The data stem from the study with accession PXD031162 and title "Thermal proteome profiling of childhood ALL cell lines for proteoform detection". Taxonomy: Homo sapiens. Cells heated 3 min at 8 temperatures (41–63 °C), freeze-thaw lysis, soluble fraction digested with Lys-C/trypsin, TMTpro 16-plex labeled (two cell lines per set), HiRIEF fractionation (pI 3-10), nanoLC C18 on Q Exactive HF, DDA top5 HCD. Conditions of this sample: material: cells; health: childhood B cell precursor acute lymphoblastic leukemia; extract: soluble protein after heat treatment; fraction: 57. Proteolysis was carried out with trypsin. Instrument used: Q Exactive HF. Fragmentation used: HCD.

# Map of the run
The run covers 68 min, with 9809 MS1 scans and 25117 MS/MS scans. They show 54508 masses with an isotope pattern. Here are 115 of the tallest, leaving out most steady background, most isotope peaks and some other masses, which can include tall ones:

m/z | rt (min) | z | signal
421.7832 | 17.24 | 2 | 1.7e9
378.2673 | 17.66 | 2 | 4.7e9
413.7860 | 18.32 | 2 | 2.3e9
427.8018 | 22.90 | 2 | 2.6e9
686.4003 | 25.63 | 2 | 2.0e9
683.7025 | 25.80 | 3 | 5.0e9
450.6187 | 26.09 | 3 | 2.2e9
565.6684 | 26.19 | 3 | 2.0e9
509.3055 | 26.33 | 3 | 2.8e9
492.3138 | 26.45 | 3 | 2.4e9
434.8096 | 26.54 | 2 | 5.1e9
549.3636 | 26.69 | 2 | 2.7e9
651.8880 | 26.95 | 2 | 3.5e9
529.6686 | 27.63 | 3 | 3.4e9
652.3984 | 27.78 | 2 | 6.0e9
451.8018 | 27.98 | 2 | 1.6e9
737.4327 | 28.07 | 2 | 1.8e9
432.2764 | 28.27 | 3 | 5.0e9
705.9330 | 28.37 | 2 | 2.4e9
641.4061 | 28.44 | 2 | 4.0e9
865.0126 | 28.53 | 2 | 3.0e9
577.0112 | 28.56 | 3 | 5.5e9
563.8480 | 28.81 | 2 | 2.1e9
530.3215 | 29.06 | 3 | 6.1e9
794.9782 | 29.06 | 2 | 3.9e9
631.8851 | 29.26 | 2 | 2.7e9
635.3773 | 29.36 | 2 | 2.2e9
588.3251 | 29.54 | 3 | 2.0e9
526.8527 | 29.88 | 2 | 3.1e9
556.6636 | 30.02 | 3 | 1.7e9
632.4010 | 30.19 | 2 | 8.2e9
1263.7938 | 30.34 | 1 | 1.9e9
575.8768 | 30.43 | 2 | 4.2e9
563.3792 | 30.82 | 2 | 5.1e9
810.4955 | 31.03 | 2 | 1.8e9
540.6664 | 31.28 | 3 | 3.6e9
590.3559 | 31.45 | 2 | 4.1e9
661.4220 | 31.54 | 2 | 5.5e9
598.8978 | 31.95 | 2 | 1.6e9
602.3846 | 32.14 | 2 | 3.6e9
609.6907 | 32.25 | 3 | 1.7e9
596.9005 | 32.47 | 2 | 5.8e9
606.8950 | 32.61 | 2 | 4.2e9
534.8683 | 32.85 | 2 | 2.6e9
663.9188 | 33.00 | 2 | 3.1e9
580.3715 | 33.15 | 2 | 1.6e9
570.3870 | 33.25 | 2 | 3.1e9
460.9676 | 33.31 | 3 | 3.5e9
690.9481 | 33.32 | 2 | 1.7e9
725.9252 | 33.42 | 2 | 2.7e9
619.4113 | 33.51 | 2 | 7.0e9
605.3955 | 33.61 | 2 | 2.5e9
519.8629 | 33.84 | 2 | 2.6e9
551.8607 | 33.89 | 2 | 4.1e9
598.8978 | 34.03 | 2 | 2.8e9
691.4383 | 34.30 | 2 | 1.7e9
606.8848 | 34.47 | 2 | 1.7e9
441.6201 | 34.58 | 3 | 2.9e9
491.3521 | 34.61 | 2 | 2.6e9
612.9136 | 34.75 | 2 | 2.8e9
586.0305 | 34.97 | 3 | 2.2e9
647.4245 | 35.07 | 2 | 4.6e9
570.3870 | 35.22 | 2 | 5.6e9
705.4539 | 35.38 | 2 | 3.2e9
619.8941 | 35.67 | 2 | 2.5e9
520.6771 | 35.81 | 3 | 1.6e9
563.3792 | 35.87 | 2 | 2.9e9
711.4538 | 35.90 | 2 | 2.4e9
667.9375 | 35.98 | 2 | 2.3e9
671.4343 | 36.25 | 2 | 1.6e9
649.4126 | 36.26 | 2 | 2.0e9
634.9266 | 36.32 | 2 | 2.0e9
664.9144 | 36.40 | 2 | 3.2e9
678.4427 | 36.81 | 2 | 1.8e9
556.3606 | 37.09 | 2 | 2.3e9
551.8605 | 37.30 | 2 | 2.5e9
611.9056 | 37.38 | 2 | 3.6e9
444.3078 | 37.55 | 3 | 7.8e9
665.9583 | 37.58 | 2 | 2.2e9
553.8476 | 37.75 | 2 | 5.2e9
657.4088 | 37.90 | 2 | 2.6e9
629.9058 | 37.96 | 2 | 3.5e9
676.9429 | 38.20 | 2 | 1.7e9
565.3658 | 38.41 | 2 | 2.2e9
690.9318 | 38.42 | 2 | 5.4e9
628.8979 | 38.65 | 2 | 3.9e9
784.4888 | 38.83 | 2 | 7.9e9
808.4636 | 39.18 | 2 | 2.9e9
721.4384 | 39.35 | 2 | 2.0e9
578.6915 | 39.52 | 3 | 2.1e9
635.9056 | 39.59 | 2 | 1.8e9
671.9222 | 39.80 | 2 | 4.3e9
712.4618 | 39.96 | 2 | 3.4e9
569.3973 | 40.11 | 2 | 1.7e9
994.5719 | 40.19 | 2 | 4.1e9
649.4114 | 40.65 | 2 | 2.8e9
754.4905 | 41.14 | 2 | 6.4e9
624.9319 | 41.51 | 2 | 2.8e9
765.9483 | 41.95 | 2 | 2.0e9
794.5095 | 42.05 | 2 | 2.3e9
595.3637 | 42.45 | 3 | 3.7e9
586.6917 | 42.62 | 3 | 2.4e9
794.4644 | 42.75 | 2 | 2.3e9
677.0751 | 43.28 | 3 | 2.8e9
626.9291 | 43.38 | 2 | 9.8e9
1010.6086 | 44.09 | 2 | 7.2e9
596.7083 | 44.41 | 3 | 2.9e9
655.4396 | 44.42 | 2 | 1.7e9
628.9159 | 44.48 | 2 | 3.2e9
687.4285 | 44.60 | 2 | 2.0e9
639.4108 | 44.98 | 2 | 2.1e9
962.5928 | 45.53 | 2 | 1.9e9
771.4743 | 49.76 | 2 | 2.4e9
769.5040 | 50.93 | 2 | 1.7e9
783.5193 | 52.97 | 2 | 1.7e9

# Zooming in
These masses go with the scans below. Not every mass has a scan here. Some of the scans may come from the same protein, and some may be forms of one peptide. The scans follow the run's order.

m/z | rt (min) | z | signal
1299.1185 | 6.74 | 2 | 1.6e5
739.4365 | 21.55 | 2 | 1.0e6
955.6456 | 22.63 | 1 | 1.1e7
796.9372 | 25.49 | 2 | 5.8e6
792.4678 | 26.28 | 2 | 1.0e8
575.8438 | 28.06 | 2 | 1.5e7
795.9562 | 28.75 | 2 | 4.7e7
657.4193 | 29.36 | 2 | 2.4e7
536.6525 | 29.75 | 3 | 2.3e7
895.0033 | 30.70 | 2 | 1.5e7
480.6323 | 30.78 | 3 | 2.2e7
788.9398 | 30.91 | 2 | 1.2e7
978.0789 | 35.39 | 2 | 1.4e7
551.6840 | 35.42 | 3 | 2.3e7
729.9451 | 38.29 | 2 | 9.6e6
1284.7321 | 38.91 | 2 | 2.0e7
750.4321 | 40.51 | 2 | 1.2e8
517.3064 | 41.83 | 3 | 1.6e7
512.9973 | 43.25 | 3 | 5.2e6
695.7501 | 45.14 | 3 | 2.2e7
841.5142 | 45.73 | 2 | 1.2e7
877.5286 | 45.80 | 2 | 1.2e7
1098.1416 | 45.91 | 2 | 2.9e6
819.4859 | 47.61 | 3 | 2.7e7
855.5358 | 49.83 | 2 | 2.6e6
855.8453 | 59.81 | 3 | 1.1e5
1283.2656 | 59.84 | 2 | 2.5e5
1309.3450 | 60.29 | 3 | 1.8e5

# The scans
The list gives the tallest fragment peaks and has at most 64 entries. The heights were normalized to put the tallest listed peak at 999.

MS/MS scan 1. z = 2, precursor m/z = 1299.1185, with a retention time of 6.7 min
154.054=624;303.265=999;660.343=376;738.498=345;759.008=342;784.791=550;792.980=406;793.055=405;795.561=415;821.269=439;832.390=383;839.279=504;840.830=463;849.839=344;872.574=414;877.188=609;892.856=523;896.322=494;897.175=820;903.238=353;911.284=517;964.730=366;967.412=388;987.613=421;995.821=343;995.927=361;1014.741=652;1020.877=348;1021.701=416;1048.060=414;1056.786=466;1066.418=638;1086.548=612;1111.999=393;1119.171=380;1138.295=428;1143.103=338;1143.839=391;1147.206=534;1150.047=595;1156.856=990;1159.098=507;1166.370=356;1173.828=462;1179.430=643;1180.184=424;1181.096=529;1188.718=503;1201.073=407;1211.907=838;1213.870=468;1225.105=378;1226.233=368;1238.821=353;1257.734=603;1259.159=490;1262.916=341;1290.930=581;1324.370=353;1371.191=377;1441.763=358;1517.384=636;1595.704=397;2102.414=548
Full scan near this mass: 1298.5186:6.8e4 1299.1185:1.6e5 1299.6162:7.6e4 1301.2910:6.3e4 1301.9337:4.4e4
Best candidate: unassigned

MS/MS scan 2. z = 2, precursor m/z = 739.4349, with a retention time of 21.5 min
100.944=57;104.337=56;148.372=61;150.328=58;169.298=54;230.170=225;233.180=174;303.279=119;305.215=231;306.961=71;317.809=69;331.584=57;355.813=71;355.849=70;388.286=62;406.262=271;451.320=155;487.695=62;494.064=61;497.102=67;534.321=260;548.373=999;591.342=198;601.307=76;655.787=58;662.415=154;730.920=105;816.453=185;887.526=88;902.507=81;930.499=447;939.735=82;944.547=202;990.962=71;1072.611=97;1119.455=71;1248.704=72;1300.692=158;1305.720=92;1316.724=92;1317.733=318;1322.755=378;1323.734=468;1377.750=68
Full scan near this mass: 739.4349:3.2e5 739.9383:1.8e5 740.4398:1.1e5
Best candidate: (tmtpro)-TQGPQNPK(tmtpro) (0.99)
Source protein: Acyl-coenzyme A thioesterase 9, mitochondrial (ACOT9, Q9Y305)
Peak labels:
305.215: cleaved tag
406.262: b1
451.320: y1
534.321: b2
548.373: y2
591.342: b3
662.415: y3
730.920: precursor-NH3++
816.453: b5
887.526: y5
902.507: a6
930.499: b6
944.547: y6
1072.611: y7

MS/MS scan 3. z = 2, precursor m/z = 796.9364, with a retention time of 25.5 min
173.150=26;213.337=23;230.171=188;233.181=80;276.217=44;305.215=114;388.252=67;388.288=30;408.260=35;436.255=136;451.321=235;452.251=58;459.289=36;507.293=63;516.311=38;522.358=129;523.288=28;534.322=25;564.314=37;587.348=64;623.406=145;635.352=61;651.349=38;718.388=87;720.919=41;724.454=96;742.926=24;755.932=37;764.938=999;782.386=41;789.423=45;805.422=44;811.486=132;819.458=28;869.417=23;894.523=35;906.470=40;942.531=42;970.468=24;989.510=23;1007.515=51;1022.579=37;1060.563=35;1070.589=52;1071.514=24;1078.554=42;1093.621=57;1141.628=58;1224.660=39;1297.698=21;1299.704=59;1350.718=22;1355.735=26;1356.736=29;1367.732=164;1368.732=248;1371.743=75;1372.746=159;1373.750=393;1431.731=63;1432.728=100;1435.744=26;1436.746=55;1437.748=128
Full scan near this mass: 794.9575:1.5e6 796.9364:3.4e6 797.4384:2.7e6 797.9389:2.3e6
Best candidate: (tmtpro)-M(ox)AGAMSTTAK(tmtpro) (0.95)
Source protein: Charged multivesicular body protein 2b (CHMP2B, Q9UQN3)
Peak labels:
305.215: cleaved tag
451.321: y1
452.251: b1
459.289: b2-CH4SO
516.311: b3-CH4SO
522.358: y2
523.288: b2
587.348: b4-CH4SO
623.406: y3
651.349: b4
718.388: b5-CH4SO
724.454: y4
764.938: precursor-CH4SO++
782.386: b5
805.422: b6-CH4SO
811.486: y5
869.417: b6
906.470: b7-CH4SO
942.531: y6
970.468: b7
1007.515: b8-CH4SO
1070.589: y8
1071.514: b8
1078.554: b9-CH4SO
1141.628: y9

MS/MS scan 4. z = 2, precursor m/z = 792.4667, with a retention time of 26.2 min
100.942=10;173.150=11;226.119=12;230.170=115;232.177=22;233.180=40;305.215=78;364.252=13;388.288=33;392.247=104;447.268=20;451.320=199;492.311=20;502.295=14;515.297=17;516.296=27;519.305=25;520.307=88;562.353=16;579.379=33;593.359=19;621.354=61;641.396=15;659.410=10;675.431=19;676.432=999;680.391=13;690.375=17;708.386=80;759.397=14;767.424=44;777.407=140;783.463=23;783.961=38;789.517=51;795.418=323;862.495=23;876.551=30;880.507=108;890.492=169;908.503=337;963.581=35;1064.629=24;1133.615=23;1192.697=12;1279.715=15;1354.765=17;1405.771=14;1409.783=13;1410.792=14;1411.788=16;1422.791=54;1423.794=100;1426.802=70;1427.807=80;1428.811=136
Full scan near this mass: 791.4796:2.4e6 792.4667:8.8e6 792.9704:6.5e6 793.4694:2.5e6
Best candidate: (tmtpro)-SQTSSIPQK(tmtpro) (0.99)
Source protein: Ubiquitin-associated protein 2-like (UBAP2L, Q14157)
Peak labels:
226.119: internal-PQ
305.215: cleaved tag
364.252: a1
392.247: b1
451.320: y1
492.311: a2
502.295: b2-H2O
520.307: b2
562.353: y2-NH3
579.379: y2
593.359: a3
621.354: b3
659.410: y3-NH3
676.432: y3
680.391: a4
690.375: b4-H2O
708.386: b4
767.424: a5
777.407: b5-H2O
783.463: precursor-H2O++
783.961: precursor-NH3++
789.517: y4
795.418: b5
876.551: y5
880.507: a6
890.492: b6-H2O
908.503: b6
963.581: y6
1064.629: y7
1133.615: b8
1192.697: y8

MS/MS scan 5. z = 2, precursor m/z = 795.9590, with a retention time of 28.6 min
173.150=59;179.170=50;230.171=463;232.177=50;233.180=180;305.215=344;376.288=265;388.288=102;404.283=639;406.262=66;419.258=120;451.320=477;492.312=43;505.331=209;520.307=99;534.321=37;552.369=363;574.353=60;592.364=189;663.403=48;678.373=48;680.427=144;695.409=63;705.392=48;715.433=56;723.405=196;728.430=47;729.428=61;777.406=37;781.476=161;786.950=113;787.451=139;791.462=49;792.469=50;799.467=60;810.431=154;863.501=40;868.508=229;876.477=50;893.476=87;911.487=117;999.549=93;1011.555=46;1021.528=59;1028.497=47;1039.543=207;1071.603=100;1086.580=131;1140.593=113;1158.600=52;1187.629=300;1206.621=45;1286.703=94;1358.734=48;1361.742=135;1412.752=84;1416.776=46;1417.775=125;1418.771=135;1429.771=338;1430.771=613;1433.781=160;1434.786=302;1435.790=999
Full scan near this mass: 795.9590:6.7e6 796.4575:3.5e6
Best candidate: (tmtpro)-VTSMSTQTK(tmtpro) (0.99)
Source protein: Charged multivesicular body protein 2b (CHMP2B, Q9UQN3)
Peak labels:
305.215: cleaved tag
376.288: a1
404.283: b1
451.320: y1
505.331: b2
552.369: y2
574.353: b3-H2O
592.364: b3
663.403: y3-NH3
680.427: y3
695.409: a4
705.392: b4-H2O
723.405: b4
781.476: y4
786.950: precursor-H2O++
787.451: precursor-H2O++ isotope
810.431: b5
868.508: y5
893.476: b6-H2O
911.487: b6
999.549: y6
1011.555: a7
1021.528: b7-H2O
1039.543: b7
1086.580: y7
1140.593: b8
1187.629: y8

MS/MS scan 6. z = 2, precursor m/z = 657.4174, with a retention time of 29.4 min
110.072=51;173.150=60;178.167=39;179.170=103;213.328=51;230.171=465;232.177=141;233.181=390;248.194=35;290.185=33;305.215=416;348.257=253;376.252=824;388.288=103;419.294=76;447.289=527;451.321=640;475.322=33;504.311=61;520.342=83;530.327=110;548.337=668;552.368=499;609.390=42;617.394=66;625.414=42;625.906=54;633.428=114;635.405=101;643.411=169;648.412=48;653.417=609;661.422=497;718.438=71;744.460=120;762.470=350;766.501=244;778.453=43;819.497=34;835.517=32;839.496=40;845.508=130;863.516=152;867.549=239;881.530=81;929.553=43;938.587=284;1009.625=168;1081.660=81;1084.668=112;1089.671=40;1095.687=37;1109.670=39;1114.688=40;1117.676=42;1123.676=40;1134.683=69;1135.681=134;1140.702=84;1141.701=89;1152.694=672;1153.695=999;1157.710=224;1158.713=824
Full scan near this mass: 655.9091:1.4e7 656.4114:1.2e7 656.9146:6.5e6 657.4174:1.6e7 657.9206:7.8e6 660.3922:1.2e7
Best candidate: (tmtpro)-AATLTTK(tmtpro) (0.99)
Source protein: Ribonucleoside-diphosphate reductase large subunit (RRM1, P23921)
Peak labels:
305.215: cleaved tag
348.257: a1
376.252: b1
419.294: a2
447.289: b2
451.321: y1
520.342: a3
530.327: b3-H2O
548.337: b3
552.368: y2
633.428: a4
635.405: y3-H2O
643.411: b4-H2O
648.412: precursor-H2O++
653.417: y3
661.422: b4
744.460: b5-H2O
762.470: b5
766.501: y4
835.517: a6
845.508: b6-H2O
863.516: b6
867.549: y5
938.587: y6

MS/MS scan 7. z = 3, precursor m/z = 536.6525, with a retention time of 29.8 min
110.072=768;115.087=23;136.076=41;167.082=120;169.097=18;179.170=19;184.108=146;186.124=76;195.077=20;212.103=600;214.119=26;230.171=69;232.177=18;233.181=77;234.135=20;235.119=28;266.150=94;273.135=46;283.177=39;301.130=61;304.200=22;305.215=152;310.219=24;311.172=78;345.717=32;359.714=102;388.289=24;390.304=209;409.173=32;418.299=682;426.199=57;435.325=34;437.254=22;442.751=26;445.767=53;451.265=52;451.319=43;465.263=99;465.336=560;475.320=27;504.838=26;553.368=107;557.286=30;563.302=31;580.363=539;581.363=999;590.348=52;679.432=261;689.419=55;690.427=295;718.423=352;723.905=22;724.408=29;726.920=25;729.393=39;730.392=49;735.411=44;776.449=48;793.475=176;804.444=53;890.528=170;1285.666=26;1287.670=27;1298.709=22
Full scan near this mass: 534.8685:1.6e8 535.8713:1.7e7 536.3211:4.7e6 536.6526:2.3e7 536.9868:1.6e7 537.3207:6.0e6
Best candidate: no confident match

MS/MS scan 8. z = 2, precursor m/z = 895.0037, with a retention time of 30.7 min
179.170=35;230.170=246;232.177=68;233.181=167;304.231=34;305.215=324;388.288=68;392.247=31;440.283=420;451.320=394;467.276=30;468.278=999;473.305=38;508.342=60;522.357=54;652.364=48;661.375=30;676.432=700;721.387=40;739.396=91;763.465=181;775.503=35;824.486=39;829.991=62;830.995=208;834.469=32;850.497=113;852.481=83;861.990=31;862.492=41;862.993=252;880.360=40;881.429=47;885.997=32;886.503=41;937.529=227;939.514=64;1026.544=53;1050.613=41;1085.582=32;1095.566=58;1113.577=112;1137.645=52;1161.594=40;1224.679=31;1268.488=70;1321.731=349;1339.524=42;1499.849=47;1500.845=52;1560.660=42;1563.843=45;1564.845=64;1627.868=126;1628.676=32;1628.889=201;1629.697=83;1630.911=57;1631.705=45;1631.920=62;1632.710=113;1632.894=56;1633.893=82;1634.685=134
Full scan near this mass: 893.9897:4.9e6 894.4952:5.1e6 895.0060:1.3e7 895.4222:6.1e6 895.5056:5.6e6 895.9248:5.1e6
Best candidate: (tmtpro)-YPSSISSSPQK(tmtpro) (0.99)
Source protein: Ubiquitin-associated protein 2-like (UBAP2L, Q14157)
Peak labels:
305.215: cleaved tag
440.283: a1
451.320: y1
468.278: b1
652.364: b3
661.375: y10++
676.432: y3
721.387: b4-H2O
739.396: b4
763.465: y4
824.486: a5
834.469: b5-H2O
850.497: y5
852.481: b5
885.997: precursor-H2O++
886.503: precursor-H2O++ isotope
937.529: y6
939.514: b6
1026.544: b7
1050.613: y7
1085.582: a8
1095.566: b8-H2O
1113.577: b8
1137.645: y8
1224.679: y9
1321.731: y10

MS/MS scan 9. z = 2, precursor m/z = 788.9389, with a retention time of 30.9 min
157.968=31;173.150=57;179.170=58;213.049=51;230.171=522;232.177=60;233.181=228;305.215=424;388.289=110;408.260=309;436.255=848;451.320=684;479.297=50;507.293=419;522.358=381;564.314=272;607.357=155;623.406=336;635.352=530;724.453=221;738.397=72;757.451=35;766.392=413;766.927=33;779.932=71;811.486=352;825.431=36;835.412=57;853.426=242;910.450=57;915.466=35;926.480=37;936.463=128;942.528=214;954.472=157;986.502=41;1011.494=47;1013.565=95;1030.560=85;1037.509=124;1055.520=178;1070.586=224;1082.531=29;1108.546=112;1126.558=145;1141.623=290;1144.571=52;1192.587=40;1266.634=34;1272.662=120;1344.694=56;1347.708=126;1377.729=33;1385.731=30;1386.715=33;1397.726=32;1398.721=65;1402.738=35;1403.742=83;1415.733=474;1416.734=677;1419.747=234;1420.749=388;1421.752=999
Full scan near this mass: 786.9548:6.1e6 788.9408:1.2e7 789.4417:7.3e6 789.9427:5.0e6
Against scan 3, this peptide measures about 16.00 Da lighter. Shared peaks include scan 3's y1, y2, y3, y4, y5, y6, y8 and y9. Moved by the same mass: that scan's b1 to 436.255, b2 to 507.293, b4 to 635.352, b5 to 766.392, b6 to 853.426.
Best candidate: (tmtpro)-MAGAMSTTAK(tmtpro) (0.99)
Source protein: Charged multivesicular body protein 2b (CHMP2B, Q9UQN3)
Peak labels:
305.215: cleaved tag
408.260: a1
436.255: b1
451.320: y1
479.297: a2
507.293: b2
522.358: y2
564.314: b3
607.357: a4
623.406: y3
635.352: b4
724.453: y4
738.397: a5
766.392: b5
779.932: precursor-H2O++
811.486: y5
825.431: a6
835.412: b6-H2O
853.426: b6
926.480: a7
936.463: b7-H2O
942.528: y6
954.472: b7
1013.565: y7
1037.509: b8-H2O
1055.520: b8
1070.586: y8
1108.546: b9-H2O
1126.558: b9
1141.623: y9

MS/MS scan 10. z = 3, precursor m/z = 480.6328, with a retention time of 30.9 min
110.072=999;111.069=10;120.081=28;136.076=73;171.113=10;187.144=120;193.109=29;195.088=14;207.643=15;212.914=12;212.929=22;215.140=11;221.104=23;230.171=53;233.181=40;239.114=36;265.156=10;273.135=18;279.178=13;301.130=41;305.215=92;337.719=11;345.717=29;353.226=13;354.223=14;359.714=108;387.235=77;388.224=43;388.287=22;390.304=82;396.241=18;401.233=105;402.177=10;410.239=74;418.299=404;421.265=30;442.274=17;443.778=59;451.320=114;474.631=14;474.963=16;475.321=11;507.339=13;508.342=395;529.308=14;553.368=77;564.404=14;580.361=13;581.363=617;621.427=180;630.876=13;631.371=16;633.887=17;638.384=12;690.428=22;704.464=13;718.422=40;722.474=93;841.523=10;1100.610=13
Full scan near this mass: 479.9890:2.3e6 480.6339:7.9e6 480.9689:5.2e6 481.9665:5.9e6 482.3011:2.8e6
Best candidate: (tmtpro)-LYHTLGK(tmtpro) (0.99)
Source protein: Anaphase-promoting complex subunit 5 (ANAPC5, Q9UJX4)
Peak labels:
110.072: imm H
136.076: imm Y
171.113: internal-LG
187.144: internal-TL-CO
215.140: internal-TL
221.104: internal-HT-H2O
239.114: internal-HT
273.135: internal-YH-CO
301.130: internal-YH
305.215: cleaved tag
353.226: y4-NH3++
359.714: b3++
390.304: a1
401.233: b4-H2O++
402.177: internal-YHT
410.239: b4++
418.299: b1
421.265: y5-H2O++
451.320: y1
474.631: precursor-H2O+++
474.963: precursor-NH3+++
508.342: y2
553.368: a2
581.363: b2
621.427: y3
690.428: a3
704.464: y4-H2O
718.422: b3
722.474: y4
841.523: y5-H2O

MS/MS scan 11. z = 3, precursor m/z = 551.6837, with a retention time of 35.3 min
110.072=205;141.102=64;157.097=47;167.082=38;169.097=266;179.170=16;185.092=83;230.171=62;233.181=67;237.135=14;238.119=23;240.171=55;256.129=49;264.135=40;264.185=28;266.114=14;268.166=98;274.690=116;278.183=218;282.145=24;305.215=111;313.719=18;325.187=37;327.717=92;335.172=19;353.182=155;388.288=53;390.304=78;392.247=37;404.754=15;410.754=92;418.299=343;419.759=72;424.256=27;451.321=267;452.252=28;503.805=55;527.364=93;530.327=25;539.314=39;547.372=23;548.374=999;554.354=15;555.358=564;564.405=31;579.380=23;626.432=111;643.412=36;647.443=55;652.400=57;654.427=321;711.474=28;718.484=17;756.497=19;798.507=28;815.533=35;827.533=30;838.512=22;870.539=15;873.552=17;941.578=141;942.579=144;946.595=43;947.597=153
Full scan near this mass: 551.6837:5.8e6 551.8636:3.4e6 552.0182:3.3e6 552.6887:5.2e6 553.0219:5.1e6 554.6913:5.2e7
Best candidate: (tmtpro)-IHVPSPAVPK(tmtpro) (0.99)
Source protein: DISP complex protein LRCH3 (LRCH3, Q96II8) (or a close relative)
Peak labels:
110.072: imm H
141.102: internal-PA-CO
157.097: internal-PS-CO
167.082: internal-PS-H2O
169.097: internal-PA
185.092: internal-PS
237.135: internal-HV
238.119: internal-SPA-H2O
256.129: internal-SPA
264.135: internal-PSP-H2O
268.166: internal-PAV
274.690: y2++
278.183: b2++
282.145: internal-PSP
305.215: cleaved tag
327.717: b3++
353.182: internal-PSPA
390.304: a1
410.754: b5-H2O++
418.299: b1
419.759: b5++
451.321: y1
452.252: internal-PSPAV
503.805: b7++
527.364: a2
548.374: y2
555.358: b2
626.432: a3
647.443: y3
654.427: b3
718.484: y4
798.507: y5-NH3
815.533: y5
838.512: b5

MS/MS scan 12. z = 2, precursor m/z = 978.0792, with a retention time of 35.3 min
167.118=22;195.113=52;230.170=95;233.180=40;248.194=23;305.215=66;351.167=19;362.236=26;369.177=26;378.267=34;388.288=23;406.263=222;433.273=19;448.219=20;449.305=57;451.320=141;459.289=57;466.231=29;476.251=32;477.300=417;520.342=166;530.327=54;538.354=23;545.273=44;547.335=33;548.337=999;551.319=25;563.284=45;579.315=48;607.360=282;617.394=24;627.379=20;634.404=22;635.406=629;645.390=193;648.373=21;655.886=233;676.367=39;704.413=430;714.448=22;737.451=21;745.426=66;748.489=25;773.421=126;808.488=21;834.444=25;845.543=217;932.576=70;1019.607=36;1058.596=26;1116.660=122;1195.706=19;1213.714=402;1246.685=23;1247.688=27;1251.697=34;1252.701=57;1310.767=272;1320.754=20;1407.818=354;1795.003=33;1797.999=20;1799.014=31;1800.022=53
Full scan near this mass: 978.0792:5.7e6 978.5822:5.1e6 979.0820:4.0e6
Best candidate: (tmtpro)-TAAPPPPSSPLPSK(tmtpro) (0.99)
Source protein: Ubiquitin-associated protein 2-like (UBAP2L, Q14157)
Peak labels:
167.118: internal-PP-CO
195.113: internal-PP
305.215: cleaved tag
369.177: internal-PPSS
378.267: a1
406.263: b1
449.305: a2
451.320: y1
459.289: b2-H2O
466.231: internal-PPPSS
476.251: internal-PPPPS
477.300: b2
520.342: a3
530.327: b3-H2O
538.354: y2
548.337: b3
563.284: internal-PPPPSS
579.315: internal-PPSSPL
607.360: y9++
617.394: y3-H2O
627.379: b4-H2O
635.406: y3
645.390: b4
655.886: y10++
704.413: y11++
748.489: y4
845.543: y5
932.576: y6
1019.607: y7
1116.660: y8
1195.706: y9-H2O
1213.714: y9
1310.767: y10
1320.754: b11
1407.818: y11

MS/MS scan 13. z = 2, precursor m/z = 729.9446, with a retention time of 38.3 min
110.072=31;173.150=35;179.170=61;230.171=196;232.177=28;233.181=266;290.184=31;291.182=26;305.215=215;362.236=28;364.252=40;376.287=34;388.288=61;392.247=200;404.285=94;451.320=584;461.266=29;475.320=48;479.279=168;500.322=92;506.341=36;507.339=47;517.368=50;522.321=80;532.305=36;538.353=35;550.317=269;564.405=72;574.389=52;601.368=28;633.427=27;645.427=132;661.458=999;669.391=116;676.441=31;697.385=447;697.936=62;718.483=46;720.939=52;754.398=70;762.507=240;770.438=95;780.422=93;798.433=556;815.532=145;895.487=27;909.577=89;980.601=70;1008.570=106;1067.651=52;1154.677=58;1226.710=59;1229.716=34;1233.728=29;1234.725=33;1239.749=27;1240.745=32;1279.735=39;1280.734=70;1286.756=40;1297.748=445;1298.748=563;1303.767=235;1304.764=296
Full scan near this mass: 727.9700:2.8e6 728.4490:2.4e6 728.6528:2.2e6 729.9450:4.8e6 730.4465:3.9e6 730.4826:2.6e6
Best candidate: (tmtpro)-SSAFTPLK(tmtpro) (0.99)
Source protein: DISP complex protein LRCH3 (LRCH3, Q96II8)
Peak labels:
305.215: cleaved tag
364.252: a1
392.247: b1
451.320: y1
461.266: b2-H2O
479.279: b2
522.321: a3
532.305: b3-H2O
550.317: b3
564.405: y2
661.458: y3
669.391: a4
697.385: b4
720.939: precursor-H2O++
762.507: y4
770.438: a5
780.422: b5-H2O
798.433: b5
895.487: b6
909.577: y5
1008.570: b7
1067.651: y7

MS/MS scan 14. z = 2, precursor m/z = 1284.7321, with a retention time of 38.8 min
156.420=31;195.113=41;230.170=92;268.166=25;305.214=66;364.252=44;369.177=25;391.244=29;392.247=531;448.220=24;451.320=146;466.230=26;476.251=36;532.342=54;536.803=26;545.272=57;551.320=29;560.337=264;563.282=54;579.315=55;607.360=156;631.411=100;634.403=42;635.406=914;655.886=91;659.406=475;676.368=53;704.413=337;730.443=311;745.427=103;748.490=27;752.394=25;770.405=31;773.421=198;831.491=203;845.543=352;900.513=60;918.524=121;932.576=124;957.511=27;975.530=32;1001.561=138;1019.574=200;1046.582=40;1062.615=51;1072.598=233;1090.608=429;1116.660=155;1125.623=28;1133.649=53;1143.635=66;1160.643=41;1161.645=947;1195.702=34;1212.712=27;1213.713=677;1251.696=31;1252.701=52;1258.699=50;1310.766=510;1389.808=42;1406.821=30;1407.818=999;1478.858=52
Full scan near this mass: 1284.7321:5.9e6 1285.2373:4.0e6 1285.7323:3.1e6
Against scan 12, this peptide measures about 613.31 Da heavier. Shared peaks include that scan's y5, y6, y8, y9, y10, y10++, y11 and y11++. Moved by the same mass: scan 12's b1 to 1019.574 (b8 here), b2 to 1090.608 (b9 here), b3 to 1161.645 (b10 here), b4 to 1258.699 (b11 here).
Best candidate: (tmtpro)-SPAVATSTAAPPPPSSPLPSK(tmtpro) (0.99)
Source protein: Ubiquitin-associated protein 2-like (UBAP2L, Q14157)
Peak labels:
195.113: internal-PP
268.166: internal-PAV
305.214: cleaved tag
364.252: a1
369.177: internal-PPSS
392.247: b1
451.320: y1
466.230: internal-PPPSS
476.251: internal-PPPPS
532.342: a3
560.337: b3
563.282: internal-PPPPSS
579.315: internal-PPSSPL
631.411: a4
635.406: y3
655.886: y10++
659.406: b4
704.413: y11++
730.443: b5
748.490: y4
831.491: b6
845.543: y5
900.513: b7-H2O
918.524: b7
932.576: y6
1001.561: b8-H2O
1019.574: b8
1062.615: a9
1072.598: b9-H2O
1090.608: b9
1116.660: y8
1133.649: a10
1143.635: b10-H2O
1161.645: b10
1195.702: y9-H2O
1213.713: y9
1258.699: b11
1310.766: y10
1389.808: y11-H2O
1407.818: y11
1478.858: y12

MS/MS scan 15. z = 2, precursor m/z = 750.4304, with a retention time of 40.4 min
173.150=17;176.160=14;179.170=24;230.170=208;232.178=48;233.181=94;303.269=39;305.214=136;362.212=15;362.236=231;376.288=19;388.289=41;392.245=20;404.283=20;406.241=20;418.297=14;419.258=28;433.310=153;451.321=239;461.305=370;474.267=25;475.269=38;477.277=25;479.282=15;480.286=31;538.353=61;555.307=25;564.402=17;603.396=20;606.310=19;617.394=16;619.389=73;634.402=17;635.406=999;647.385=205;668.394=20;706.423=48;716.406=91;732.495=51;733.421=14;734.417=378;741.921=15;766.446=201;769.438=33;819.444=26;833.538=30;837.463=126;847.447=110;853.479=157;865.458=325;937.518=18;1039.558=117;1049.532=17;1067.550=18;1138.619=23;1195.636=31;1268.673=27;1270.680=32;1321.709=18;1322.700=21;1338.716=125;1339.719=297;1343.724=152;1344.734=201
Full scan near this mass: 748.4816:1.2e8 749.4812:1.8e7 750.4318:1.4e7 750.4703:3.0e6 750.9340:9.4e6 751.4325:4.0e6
Best candidate: (tmtpro)-GVWSMPSK(tmtpro) (0.99)
Source protein: Palmitoyl-protein thioesterase ABHD10, mitochondrial (ABHD10, Q9NUJ1)
Peak labels:
305.214: cleaved tag
362.236: b1
433.310: a2
451.321: y1
461.305: b2
538.353: y2
617.394: y3-H2O
619.389: a3
635.406: y3
647.385: b3
706.423: a4
716.406: b4-H2O
734.417: b4
741.921: precursor-NH3++
766.446: y4
837.463: a5
847.447: b5-H2O
853.479: y5
865.458: b5
1039.558: y6
1138.619: y7

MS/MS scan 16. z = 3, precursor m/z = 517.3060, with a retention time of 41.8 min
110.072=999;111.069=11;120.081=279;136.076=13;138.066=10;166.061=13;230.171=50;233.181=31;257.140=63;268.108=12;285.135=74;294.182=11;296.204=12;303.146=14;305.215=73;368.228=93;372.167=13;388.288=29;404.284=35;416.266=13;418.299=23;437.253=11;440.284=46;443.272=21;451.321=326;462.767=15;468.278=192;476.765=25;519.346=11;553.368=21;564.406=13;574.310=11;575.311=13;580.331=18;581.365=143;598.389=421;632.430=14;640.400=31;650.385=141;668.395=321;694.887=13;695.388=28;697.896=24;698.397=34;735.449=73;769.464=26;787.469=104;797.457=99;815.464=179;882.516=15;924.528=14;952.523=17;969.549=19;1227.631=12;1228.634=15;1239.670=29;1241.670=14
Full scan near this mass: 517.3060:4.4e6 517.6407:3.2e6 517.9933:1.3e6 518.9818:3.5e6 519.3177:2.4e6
Best candidate: (tmtpro)-YLSFHFK(tmtpro) (0.99)
Source protein: Biliverdin reductase A (BLVRA, P53004)
Peak labels:
110.072: imm H
120.081: imm F
136.076: imm Y
257.140: internal-FH-CO
285.135: internal-FH
305.215: cleaved tag
368.228: y3++
372.167: internal-SFH
440.284: a1
451.321: y1
468.278: b1
476.765: b5++
553.368: a2
581.365: b2
598.389: y2
640.400: a3
650.385: b3-H2O
668.395: b3
735.449: y3
787.469: a4
797.457: b4-H2O
815.464: b4
882.516: y4
924.528: a5
952.523: b5
969.549: y5

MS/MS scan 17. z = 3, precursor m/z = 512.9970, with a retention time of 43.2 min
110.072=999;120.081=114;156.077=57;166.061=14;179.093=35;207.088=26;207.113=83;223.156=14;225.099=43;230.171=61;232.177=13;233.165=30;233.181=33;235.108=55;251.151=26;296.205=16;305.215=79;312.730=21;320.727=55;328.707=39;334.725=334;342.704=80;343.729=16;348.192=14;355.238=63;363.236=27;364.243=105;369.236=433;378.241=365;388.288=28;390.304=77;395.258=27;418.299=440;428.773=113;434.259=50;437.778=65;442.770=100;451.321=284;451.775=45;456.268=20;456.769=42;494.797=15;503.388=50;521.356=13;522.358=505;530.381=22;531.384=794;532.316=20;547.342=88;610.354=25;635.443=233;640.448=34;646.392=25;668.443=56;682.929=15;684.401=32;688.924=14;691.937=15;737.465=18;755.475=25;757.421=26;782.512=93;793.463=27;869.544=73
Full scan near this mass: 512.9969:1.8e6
Best candidate: (tmtpro)-LLHSFLAK(tmtpro) (0.99)
Source protein: Acyl-coenzyme A thioesterase 9, mitochondrial (ACOT9, Q9Y305)
Peak labels:
110.072: imm H
120.081: imm F
207.088: internal-HS-H2O
207.113: internal-SF-CO
223.156: internal-LH-CO
225.099: internal-HS
235.108: internal-SF
251.151: internal-LH
305.215: cleaved tag
334.725: b3++
348.192: internal-SFL
369.236: b4-H2O++
378.241: b4++
390.304: a1
418.299: b1
442.770: b5-H2O++
451.321: y1
451.775: b5++
494.797: y6-H2O++
503.388: a2
522.358: y2
531.384: b2
635.443: y3
640.448: a3
668.443: b3
737.465: b4-H2O
755.475: b4
782.512: y4
869.544: y5

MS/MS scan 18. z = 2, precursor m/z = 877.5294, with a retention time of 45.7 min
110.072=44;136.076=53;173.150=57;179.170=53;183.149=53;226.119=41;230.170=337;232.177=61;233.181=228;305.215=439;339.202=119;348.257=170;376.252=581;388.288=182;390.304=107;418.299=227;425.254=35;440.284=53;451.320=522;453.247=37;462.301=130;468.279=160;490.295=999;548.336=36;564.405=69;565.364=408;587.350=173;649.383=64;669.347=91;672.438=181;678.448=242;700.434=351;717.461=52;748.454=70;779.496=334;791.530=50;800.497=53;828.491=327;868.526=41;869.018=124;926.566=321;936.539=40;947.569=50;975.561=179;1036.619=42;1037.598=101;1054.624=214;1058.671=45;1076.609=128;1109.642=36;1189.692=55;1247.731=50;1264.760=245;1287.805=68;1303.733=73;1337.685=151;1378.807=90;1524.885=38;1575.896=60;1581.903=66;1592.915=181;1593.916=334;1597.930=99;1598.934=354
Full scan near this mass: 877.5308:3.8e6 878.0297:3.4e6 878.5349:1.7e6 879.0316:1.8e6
Best candidate: (tmtpro)-ANPIQFTLNK(tmtpro) (0.99)
Source protein: Ribonucleoside-diphosphate reductase large subunit (RRM1, P23921)
Peak labels:
305.215: cleaved tag
339.202: internal-PIQ
348.257: a1
376.252: b1
451.320: y1
453.247: internal-NPIQ
462.301: a2
490.295: b2
548.336: y2-NH3
565.364: y2
587.350: b3
672.438: a4
678.448: y3
700.434: b4
779.496: y4
800.497: a5
828.491: b5
868.526: precursor-H2O++
869.018: precursor-NH3++
926.566: y5
947.569: a6
975.561: b6
1036.619: y6-H2O
1037.598: y6-NH3
1054.624: y6
1076.609: b7
1189.692: b8
1247.731: y8-NH3
1264.760: y8
1303.733: b9
1378.807: y9

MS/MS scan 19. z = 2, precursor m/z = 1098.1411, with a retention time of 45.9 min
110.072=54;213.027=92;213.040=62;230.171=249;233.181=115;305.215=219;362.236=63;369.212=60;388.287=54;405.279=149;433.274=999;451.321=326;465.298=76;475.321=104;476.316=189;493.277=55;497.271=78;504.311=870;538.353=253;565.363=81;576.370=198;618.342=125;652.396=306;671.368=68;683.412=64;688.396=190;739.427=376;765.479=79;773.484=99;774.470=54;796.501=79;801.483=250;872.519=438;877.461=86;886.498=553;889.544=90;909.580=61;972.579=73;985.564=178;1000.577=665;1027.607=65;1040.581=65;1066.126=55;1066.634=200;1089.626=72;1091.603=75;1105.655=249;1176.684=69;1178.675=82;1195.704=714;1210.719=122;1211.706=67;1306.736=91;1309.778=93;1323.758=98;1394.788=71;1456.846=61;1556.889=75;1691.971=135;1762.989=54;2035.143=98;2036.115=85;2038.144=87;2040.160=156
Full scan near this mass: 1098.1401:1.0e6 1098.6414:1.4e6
Best candidate: (tmtpro)-QAPSLAQPLVFSNSK(tmtpro) (0.99)
Source protein: Ubiquitin-associated protein 2-like (UBAP2L, Q14157)
Peak labels:
305.215: cleaved tag
369.212: internal-APSL
405.279: a1
433.274: b1
451.321: y1
476.316: a2
497.271: internal-PSLAQ
504.311: b2
538.353: y2
652.396: y3
671.368: b4-NH3
688.396: b4
739.427: y4
773.484: a5
801.483: b5
872.519: b6
886.498: y5
972.579: a7
985.564: y6
1000.577: b7
1089.626: precursor-NH3++
1178.675: y8-NH3
1195.704: y8
1210.719: b9
1306.736: y9-NH3
1309.778: b10
1323.758: y9
1394.788: y10
1456.846: b11
1691.971: y13

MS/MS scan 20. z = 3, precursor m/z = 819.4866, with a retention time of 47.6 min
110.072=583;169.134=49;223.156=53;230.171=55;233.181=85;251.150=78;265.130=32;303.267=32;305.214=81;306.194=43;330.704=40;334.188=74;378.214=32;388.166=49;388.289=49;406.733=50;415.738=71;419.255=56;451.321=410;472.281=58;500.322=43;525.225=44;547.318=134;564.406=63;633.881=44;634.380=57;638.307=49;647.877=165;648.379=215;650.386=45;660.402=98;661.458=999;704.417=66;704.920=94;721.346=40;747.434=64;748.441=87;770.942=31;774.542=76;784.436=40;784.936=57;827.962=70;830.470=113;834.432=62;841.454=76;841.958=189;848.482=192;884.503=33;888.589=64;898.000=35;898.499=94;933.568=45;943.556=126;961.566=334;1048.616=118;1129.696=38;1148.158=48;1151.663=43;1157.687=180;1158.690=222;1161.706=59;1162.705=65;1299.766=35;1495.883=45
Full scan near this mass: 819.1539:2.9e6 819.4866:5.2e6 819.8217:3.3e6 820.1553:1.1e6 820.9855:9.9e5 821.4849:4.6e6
Best candidate: (tmtpro)-NQLSTLPVHLC(cam)NLPLK(tmtpro) at M+1 (0.99)
Source protein: DISP complex protein LRCH3 (LRCH3, Q96II8)
Peak labels:
110.072: imm H
223.156: internal-HL-CO
251.150: internal-HL
305.214: cleaved tag
334.188: internal-PVH
388.166: internal-LC(cam)N
419.255: b1
451.321: y1
525.225: internal-HLC(cam)N
547.318: b2
564.406: y2
647.877: b9++
648.379: b9++ isotope
660.402: b3
661.458: y3
704.417: b10++
704.920: b10++ isotope
721.346: internal-PVHLC(cam)N
747.434: b4
748.441: b4 isotope
774.542: y4
784.436: b11++
784.936: b11++ isotope
830.470: b5-H2O
841.454: b12++
841.958: b12++ isotope
848.482: b5
888.589: y5
898.000: b13++
898.499: b13++ isotope
933.568: a6
943.556: b6-H2O
961.566: b6
1048.616: y6
1129.696: a8
1157.687: b8
1158.690: b8 isotope
1161.706: y7
1162.705: y7 isotope

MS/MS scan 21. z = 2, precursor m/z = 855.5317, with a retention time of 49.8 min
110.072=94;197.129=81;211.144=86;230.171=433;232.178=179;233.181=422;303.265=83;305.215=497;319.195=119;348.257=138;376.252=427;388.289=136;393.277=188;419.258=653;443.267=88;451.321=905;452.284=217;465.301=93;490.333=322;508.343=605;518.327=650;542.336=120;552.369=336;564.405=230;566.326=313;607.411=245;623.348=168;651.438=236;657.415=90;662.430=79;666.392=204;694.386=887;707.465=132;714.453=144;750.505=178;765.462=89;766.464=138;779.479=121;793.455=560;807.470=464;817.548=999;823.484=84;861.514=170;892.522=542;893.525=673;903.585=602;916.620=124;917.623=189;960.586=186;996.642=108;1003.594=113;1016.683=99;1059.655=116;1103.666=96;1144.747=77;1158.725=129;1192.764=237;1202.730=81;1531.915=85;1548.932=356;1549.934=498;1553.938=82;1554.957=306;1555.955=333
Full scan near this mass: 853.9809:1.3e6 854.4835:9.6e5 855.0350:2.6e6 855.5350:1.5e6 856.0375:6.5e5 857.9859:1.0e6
Best candidate: (tmtpro)-FNQLPVE(me)LK(tmtpro) (0.90)
Source protein: Palmitoyl-protein thioesterase ABHD10, mitochondrial (ABHD10, Q9NUJ1)
Peak labels:
305.215: cleaved tag
451.321: y1
452.284: b1
564.405: y2
566.326: b2
666.392: a3
694.386: b3
707.465: y3
779.479: a4
807.470: b4
903.585: y5
1003.594: b6

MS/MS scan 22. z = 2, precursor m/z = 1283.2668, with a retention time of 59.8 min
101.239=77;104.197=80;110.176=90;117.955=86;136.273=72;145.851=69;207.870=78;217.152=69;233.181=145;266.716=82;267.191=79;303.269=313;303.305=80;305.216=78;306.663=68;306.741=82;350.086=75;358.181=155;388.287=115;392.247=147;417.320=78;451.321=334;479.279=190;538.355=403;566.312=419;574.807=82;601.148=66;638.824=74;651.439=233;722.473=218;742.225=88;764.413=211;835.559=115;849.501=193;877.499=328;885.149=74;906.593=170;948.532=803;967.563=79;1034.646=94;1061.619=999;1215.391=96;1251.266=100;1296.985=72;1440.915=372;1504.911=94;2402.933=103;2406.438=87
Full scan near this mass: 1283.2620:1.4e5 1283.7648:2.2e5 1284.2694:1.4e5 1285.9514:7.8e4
Best candidate: (tmtpro)-SSSPTIALPM(ox)LLQALALSK(tmtpro) (0.99)
Source protein: Anaphase-promoting complex subunit 5 (ANAPC5, Q9UJX4)
Peak labels:
305.216: cleaved tag
358.181: internal-LPM(ox)
392.247: b1
451.321: y1
479.279: b2
538.355: y2
566.312: b3
651.439: y3
722.473: y4
764.413: b5
835.559: y5
849.501: a6
877.499: b6
906.593: y6
948.532: b7
1034.646: y7
1061.619: b8
1251.266: precursor-CH4SO++
1440.915: y11-CH4SO
1504.911: y11

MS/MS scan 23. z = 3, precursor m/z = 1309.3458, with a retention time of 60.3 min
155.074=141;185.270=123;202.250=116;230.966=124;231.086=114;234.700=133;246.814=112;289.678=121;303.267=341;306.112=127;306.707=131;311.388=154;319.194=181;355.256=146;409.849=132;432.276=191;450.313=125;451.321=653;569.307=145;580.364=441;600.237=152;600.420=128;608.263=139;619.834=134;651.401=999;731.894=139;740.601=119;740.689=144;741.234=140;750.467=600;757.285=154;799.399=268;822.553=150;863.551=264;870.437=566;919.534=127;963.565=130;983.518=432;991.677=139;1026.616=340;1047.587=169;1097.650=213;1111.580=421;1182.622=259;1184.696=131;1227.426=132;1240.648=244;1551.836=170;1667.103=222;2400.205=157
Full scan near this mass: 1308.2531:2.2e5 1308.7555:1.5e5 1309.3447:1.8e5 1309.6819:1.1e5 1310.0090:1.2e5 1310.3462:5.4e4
Best candidate: (tmtpro)-AFMEALQAGADISMIGQ(deam)FGVSFYSAYLVAEK(tmtpro) at M+2 (0.40); else (tmtpro)-AFMEALQ(deam)AGADISMIGQFGVSFYSAYLVAEK(tmtpro) at M+2 (0.35); else (tmtpro)-AFMEALQAGADISMIGQFGVSFYSAYLVAEK(tmtpro) at M+3 (0.15)
Source protein: Heat shock protein HSP 90-alpha A2 (HSP90AA2P, Q14568)
Peak labels for the leading candidate:
432.276: y5++
451.321: y1
580.364: y2
651.401: y3
750.467: y4
863.551: y5
1026.616: y6
1097.650: y7
1184.696: y8

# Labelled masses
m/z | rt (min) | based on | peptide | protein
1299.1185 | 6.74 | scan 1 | unlabelled | -
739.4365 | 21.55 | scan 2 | (tmtpro)-TQGPQNPK(tmtpro) | ACOT9
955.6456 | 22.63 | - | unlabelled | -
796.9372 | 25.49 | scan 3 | (tmtpro)-M(ox)AGAMSTTAK(tmtpro) | CHMP2B
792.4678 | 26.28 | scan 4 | (tmtpro)-SQTSSIPQK(tmtpro) | UBAP2L
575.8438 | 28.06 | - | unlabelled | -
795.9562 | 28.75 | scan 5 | (tmtpro)-VTSMSTQTK(tmtpro) | CHMP2B
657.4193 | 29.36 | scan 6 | (tmtpro)-AATLTTK(tmtpro) | RRM1
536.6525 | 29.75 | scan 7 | unlabelled | -
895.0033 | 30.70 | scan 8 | (tmtpro)-YPSSISSSPQK(tmtpro) | UBAP2L
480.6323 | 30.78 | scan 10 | (tmtpro)-LYHTLGK(tmtpro) | ANAPC5
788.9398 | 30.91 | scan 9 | (tmtpro)-MAGAMSTTAK(tmtpro) | CHMP2B
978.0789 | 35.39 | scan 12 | (tmtpro)-TAAPPPPSSPLPSK(tmtpro) | UBAP2L
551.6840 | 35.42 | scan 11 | (tmtpro)-IHVPSPAVPK(tmtpro) | LRCH3 (or a close relative)
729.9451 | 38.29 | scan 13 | (tmtpro)-SSAFTPLK(tmtpro) | LRCH3
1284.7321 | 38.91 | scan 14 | (tmtpro)-SPAVATSTAAPPPPSSPLPSK(tmtpro) | UBAP2L
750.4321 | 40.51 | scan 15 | (tmtpro)-GVWSMPSK(tmtpro) | ABHD10
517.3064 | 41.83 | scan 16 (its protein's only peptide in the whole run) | (tmtpro)-YLSFHFK(tmtpro) | BLVRA (rests on one peptide)
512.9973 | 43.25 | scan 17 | (tmtpro)-LLHSFLAK(tmtpro) | ACOT9
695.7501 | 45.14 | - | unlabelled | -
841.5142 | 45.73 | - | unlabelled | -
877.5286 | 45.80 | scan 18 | (tmtpro)-ANPIQFTLNK(tmtpro) | RRM1
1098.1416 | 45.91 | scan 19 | (tmtpro)-QAPSLAQPLVFSNSK(tmtpro) | UBAP2L
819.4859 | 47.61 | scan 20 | (tmtpro)-NQLSTLPVHLC(cam)NLPLK(tmtpro) at M+1 | LRCH3
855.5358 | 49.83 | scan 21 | (tmtpro)-FNQLPVE(me)LK(tmtpro) | ABHD10
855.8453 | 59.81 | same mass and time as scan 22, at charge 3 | (tmtpro)-SSSPTIALPM(ox)LLQALALSK(tmtpro) | ANAPC5
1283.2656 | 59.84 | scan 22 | (tmtpro)-SSSPTIALPM(ox)LLQALALSK(tmtpro) | ANAPC5
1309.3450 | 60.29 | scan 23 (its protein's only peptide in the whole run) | (tmtpro)-AFMEALQAGADISMIGQ(deam)FGVSFYSAYLVAEK(tmtpro) at M+2 (uncertain) | HSP90AA2P (rests on one peptide)

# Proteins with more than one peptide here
- Scans 2 and 17: 2 peptides of Acyl-coenzyme A thioesterase 9, mitochondrial (ACOT9, Q9Y305). These scans cover residues 23-30 and 66-73 of its 439 residues.
- Scans 3, 5 and 9: 2 peptides of Charged multivesicular body protein 2b (CHMP2B, Q9UQN3). These scans cover residues 82-90 and 98-107 of its 213 residues.
- Scans 4, 8, 12, 14 and 19: 5 peptides of Ubiquitin-associated protein 2-like (UBAP2L, Q14157). These scans cover residues 306-320, 439-459, 602-612 and 1063-1071 of its 1087 residues.
- Scans 6 and 18: 2 peptides of Ribonucleoside-diphosphate reductase large subunit (RRM1, P23921). These scans cover residues 64-70 and 745-754 of its 792 residues.
- Scans 10 and 22: 2 peptides of Anaphase-promoting complex subunit 5 (ANAPC5, Q9UJX4). These scans cover residues 594-612 and 720-726 of its 755 residues.
- Scans 11, 13 and 20: 3 peptides of DISP complex protein LRCH3 (LRCH3, Q96II8). These scans cover residues 138-153, 565-572 and 703-712 of its 777 residues. 1 of the peptides could also come from a close relative.
- Scans 15 and 21: 2 peptides of Palmitoyl-protein thioesterase ABHD10, mitochondrial (ABHD10, Q9NUJ1). These scans cover residues 186-194 and 201-208 of its 306 residues.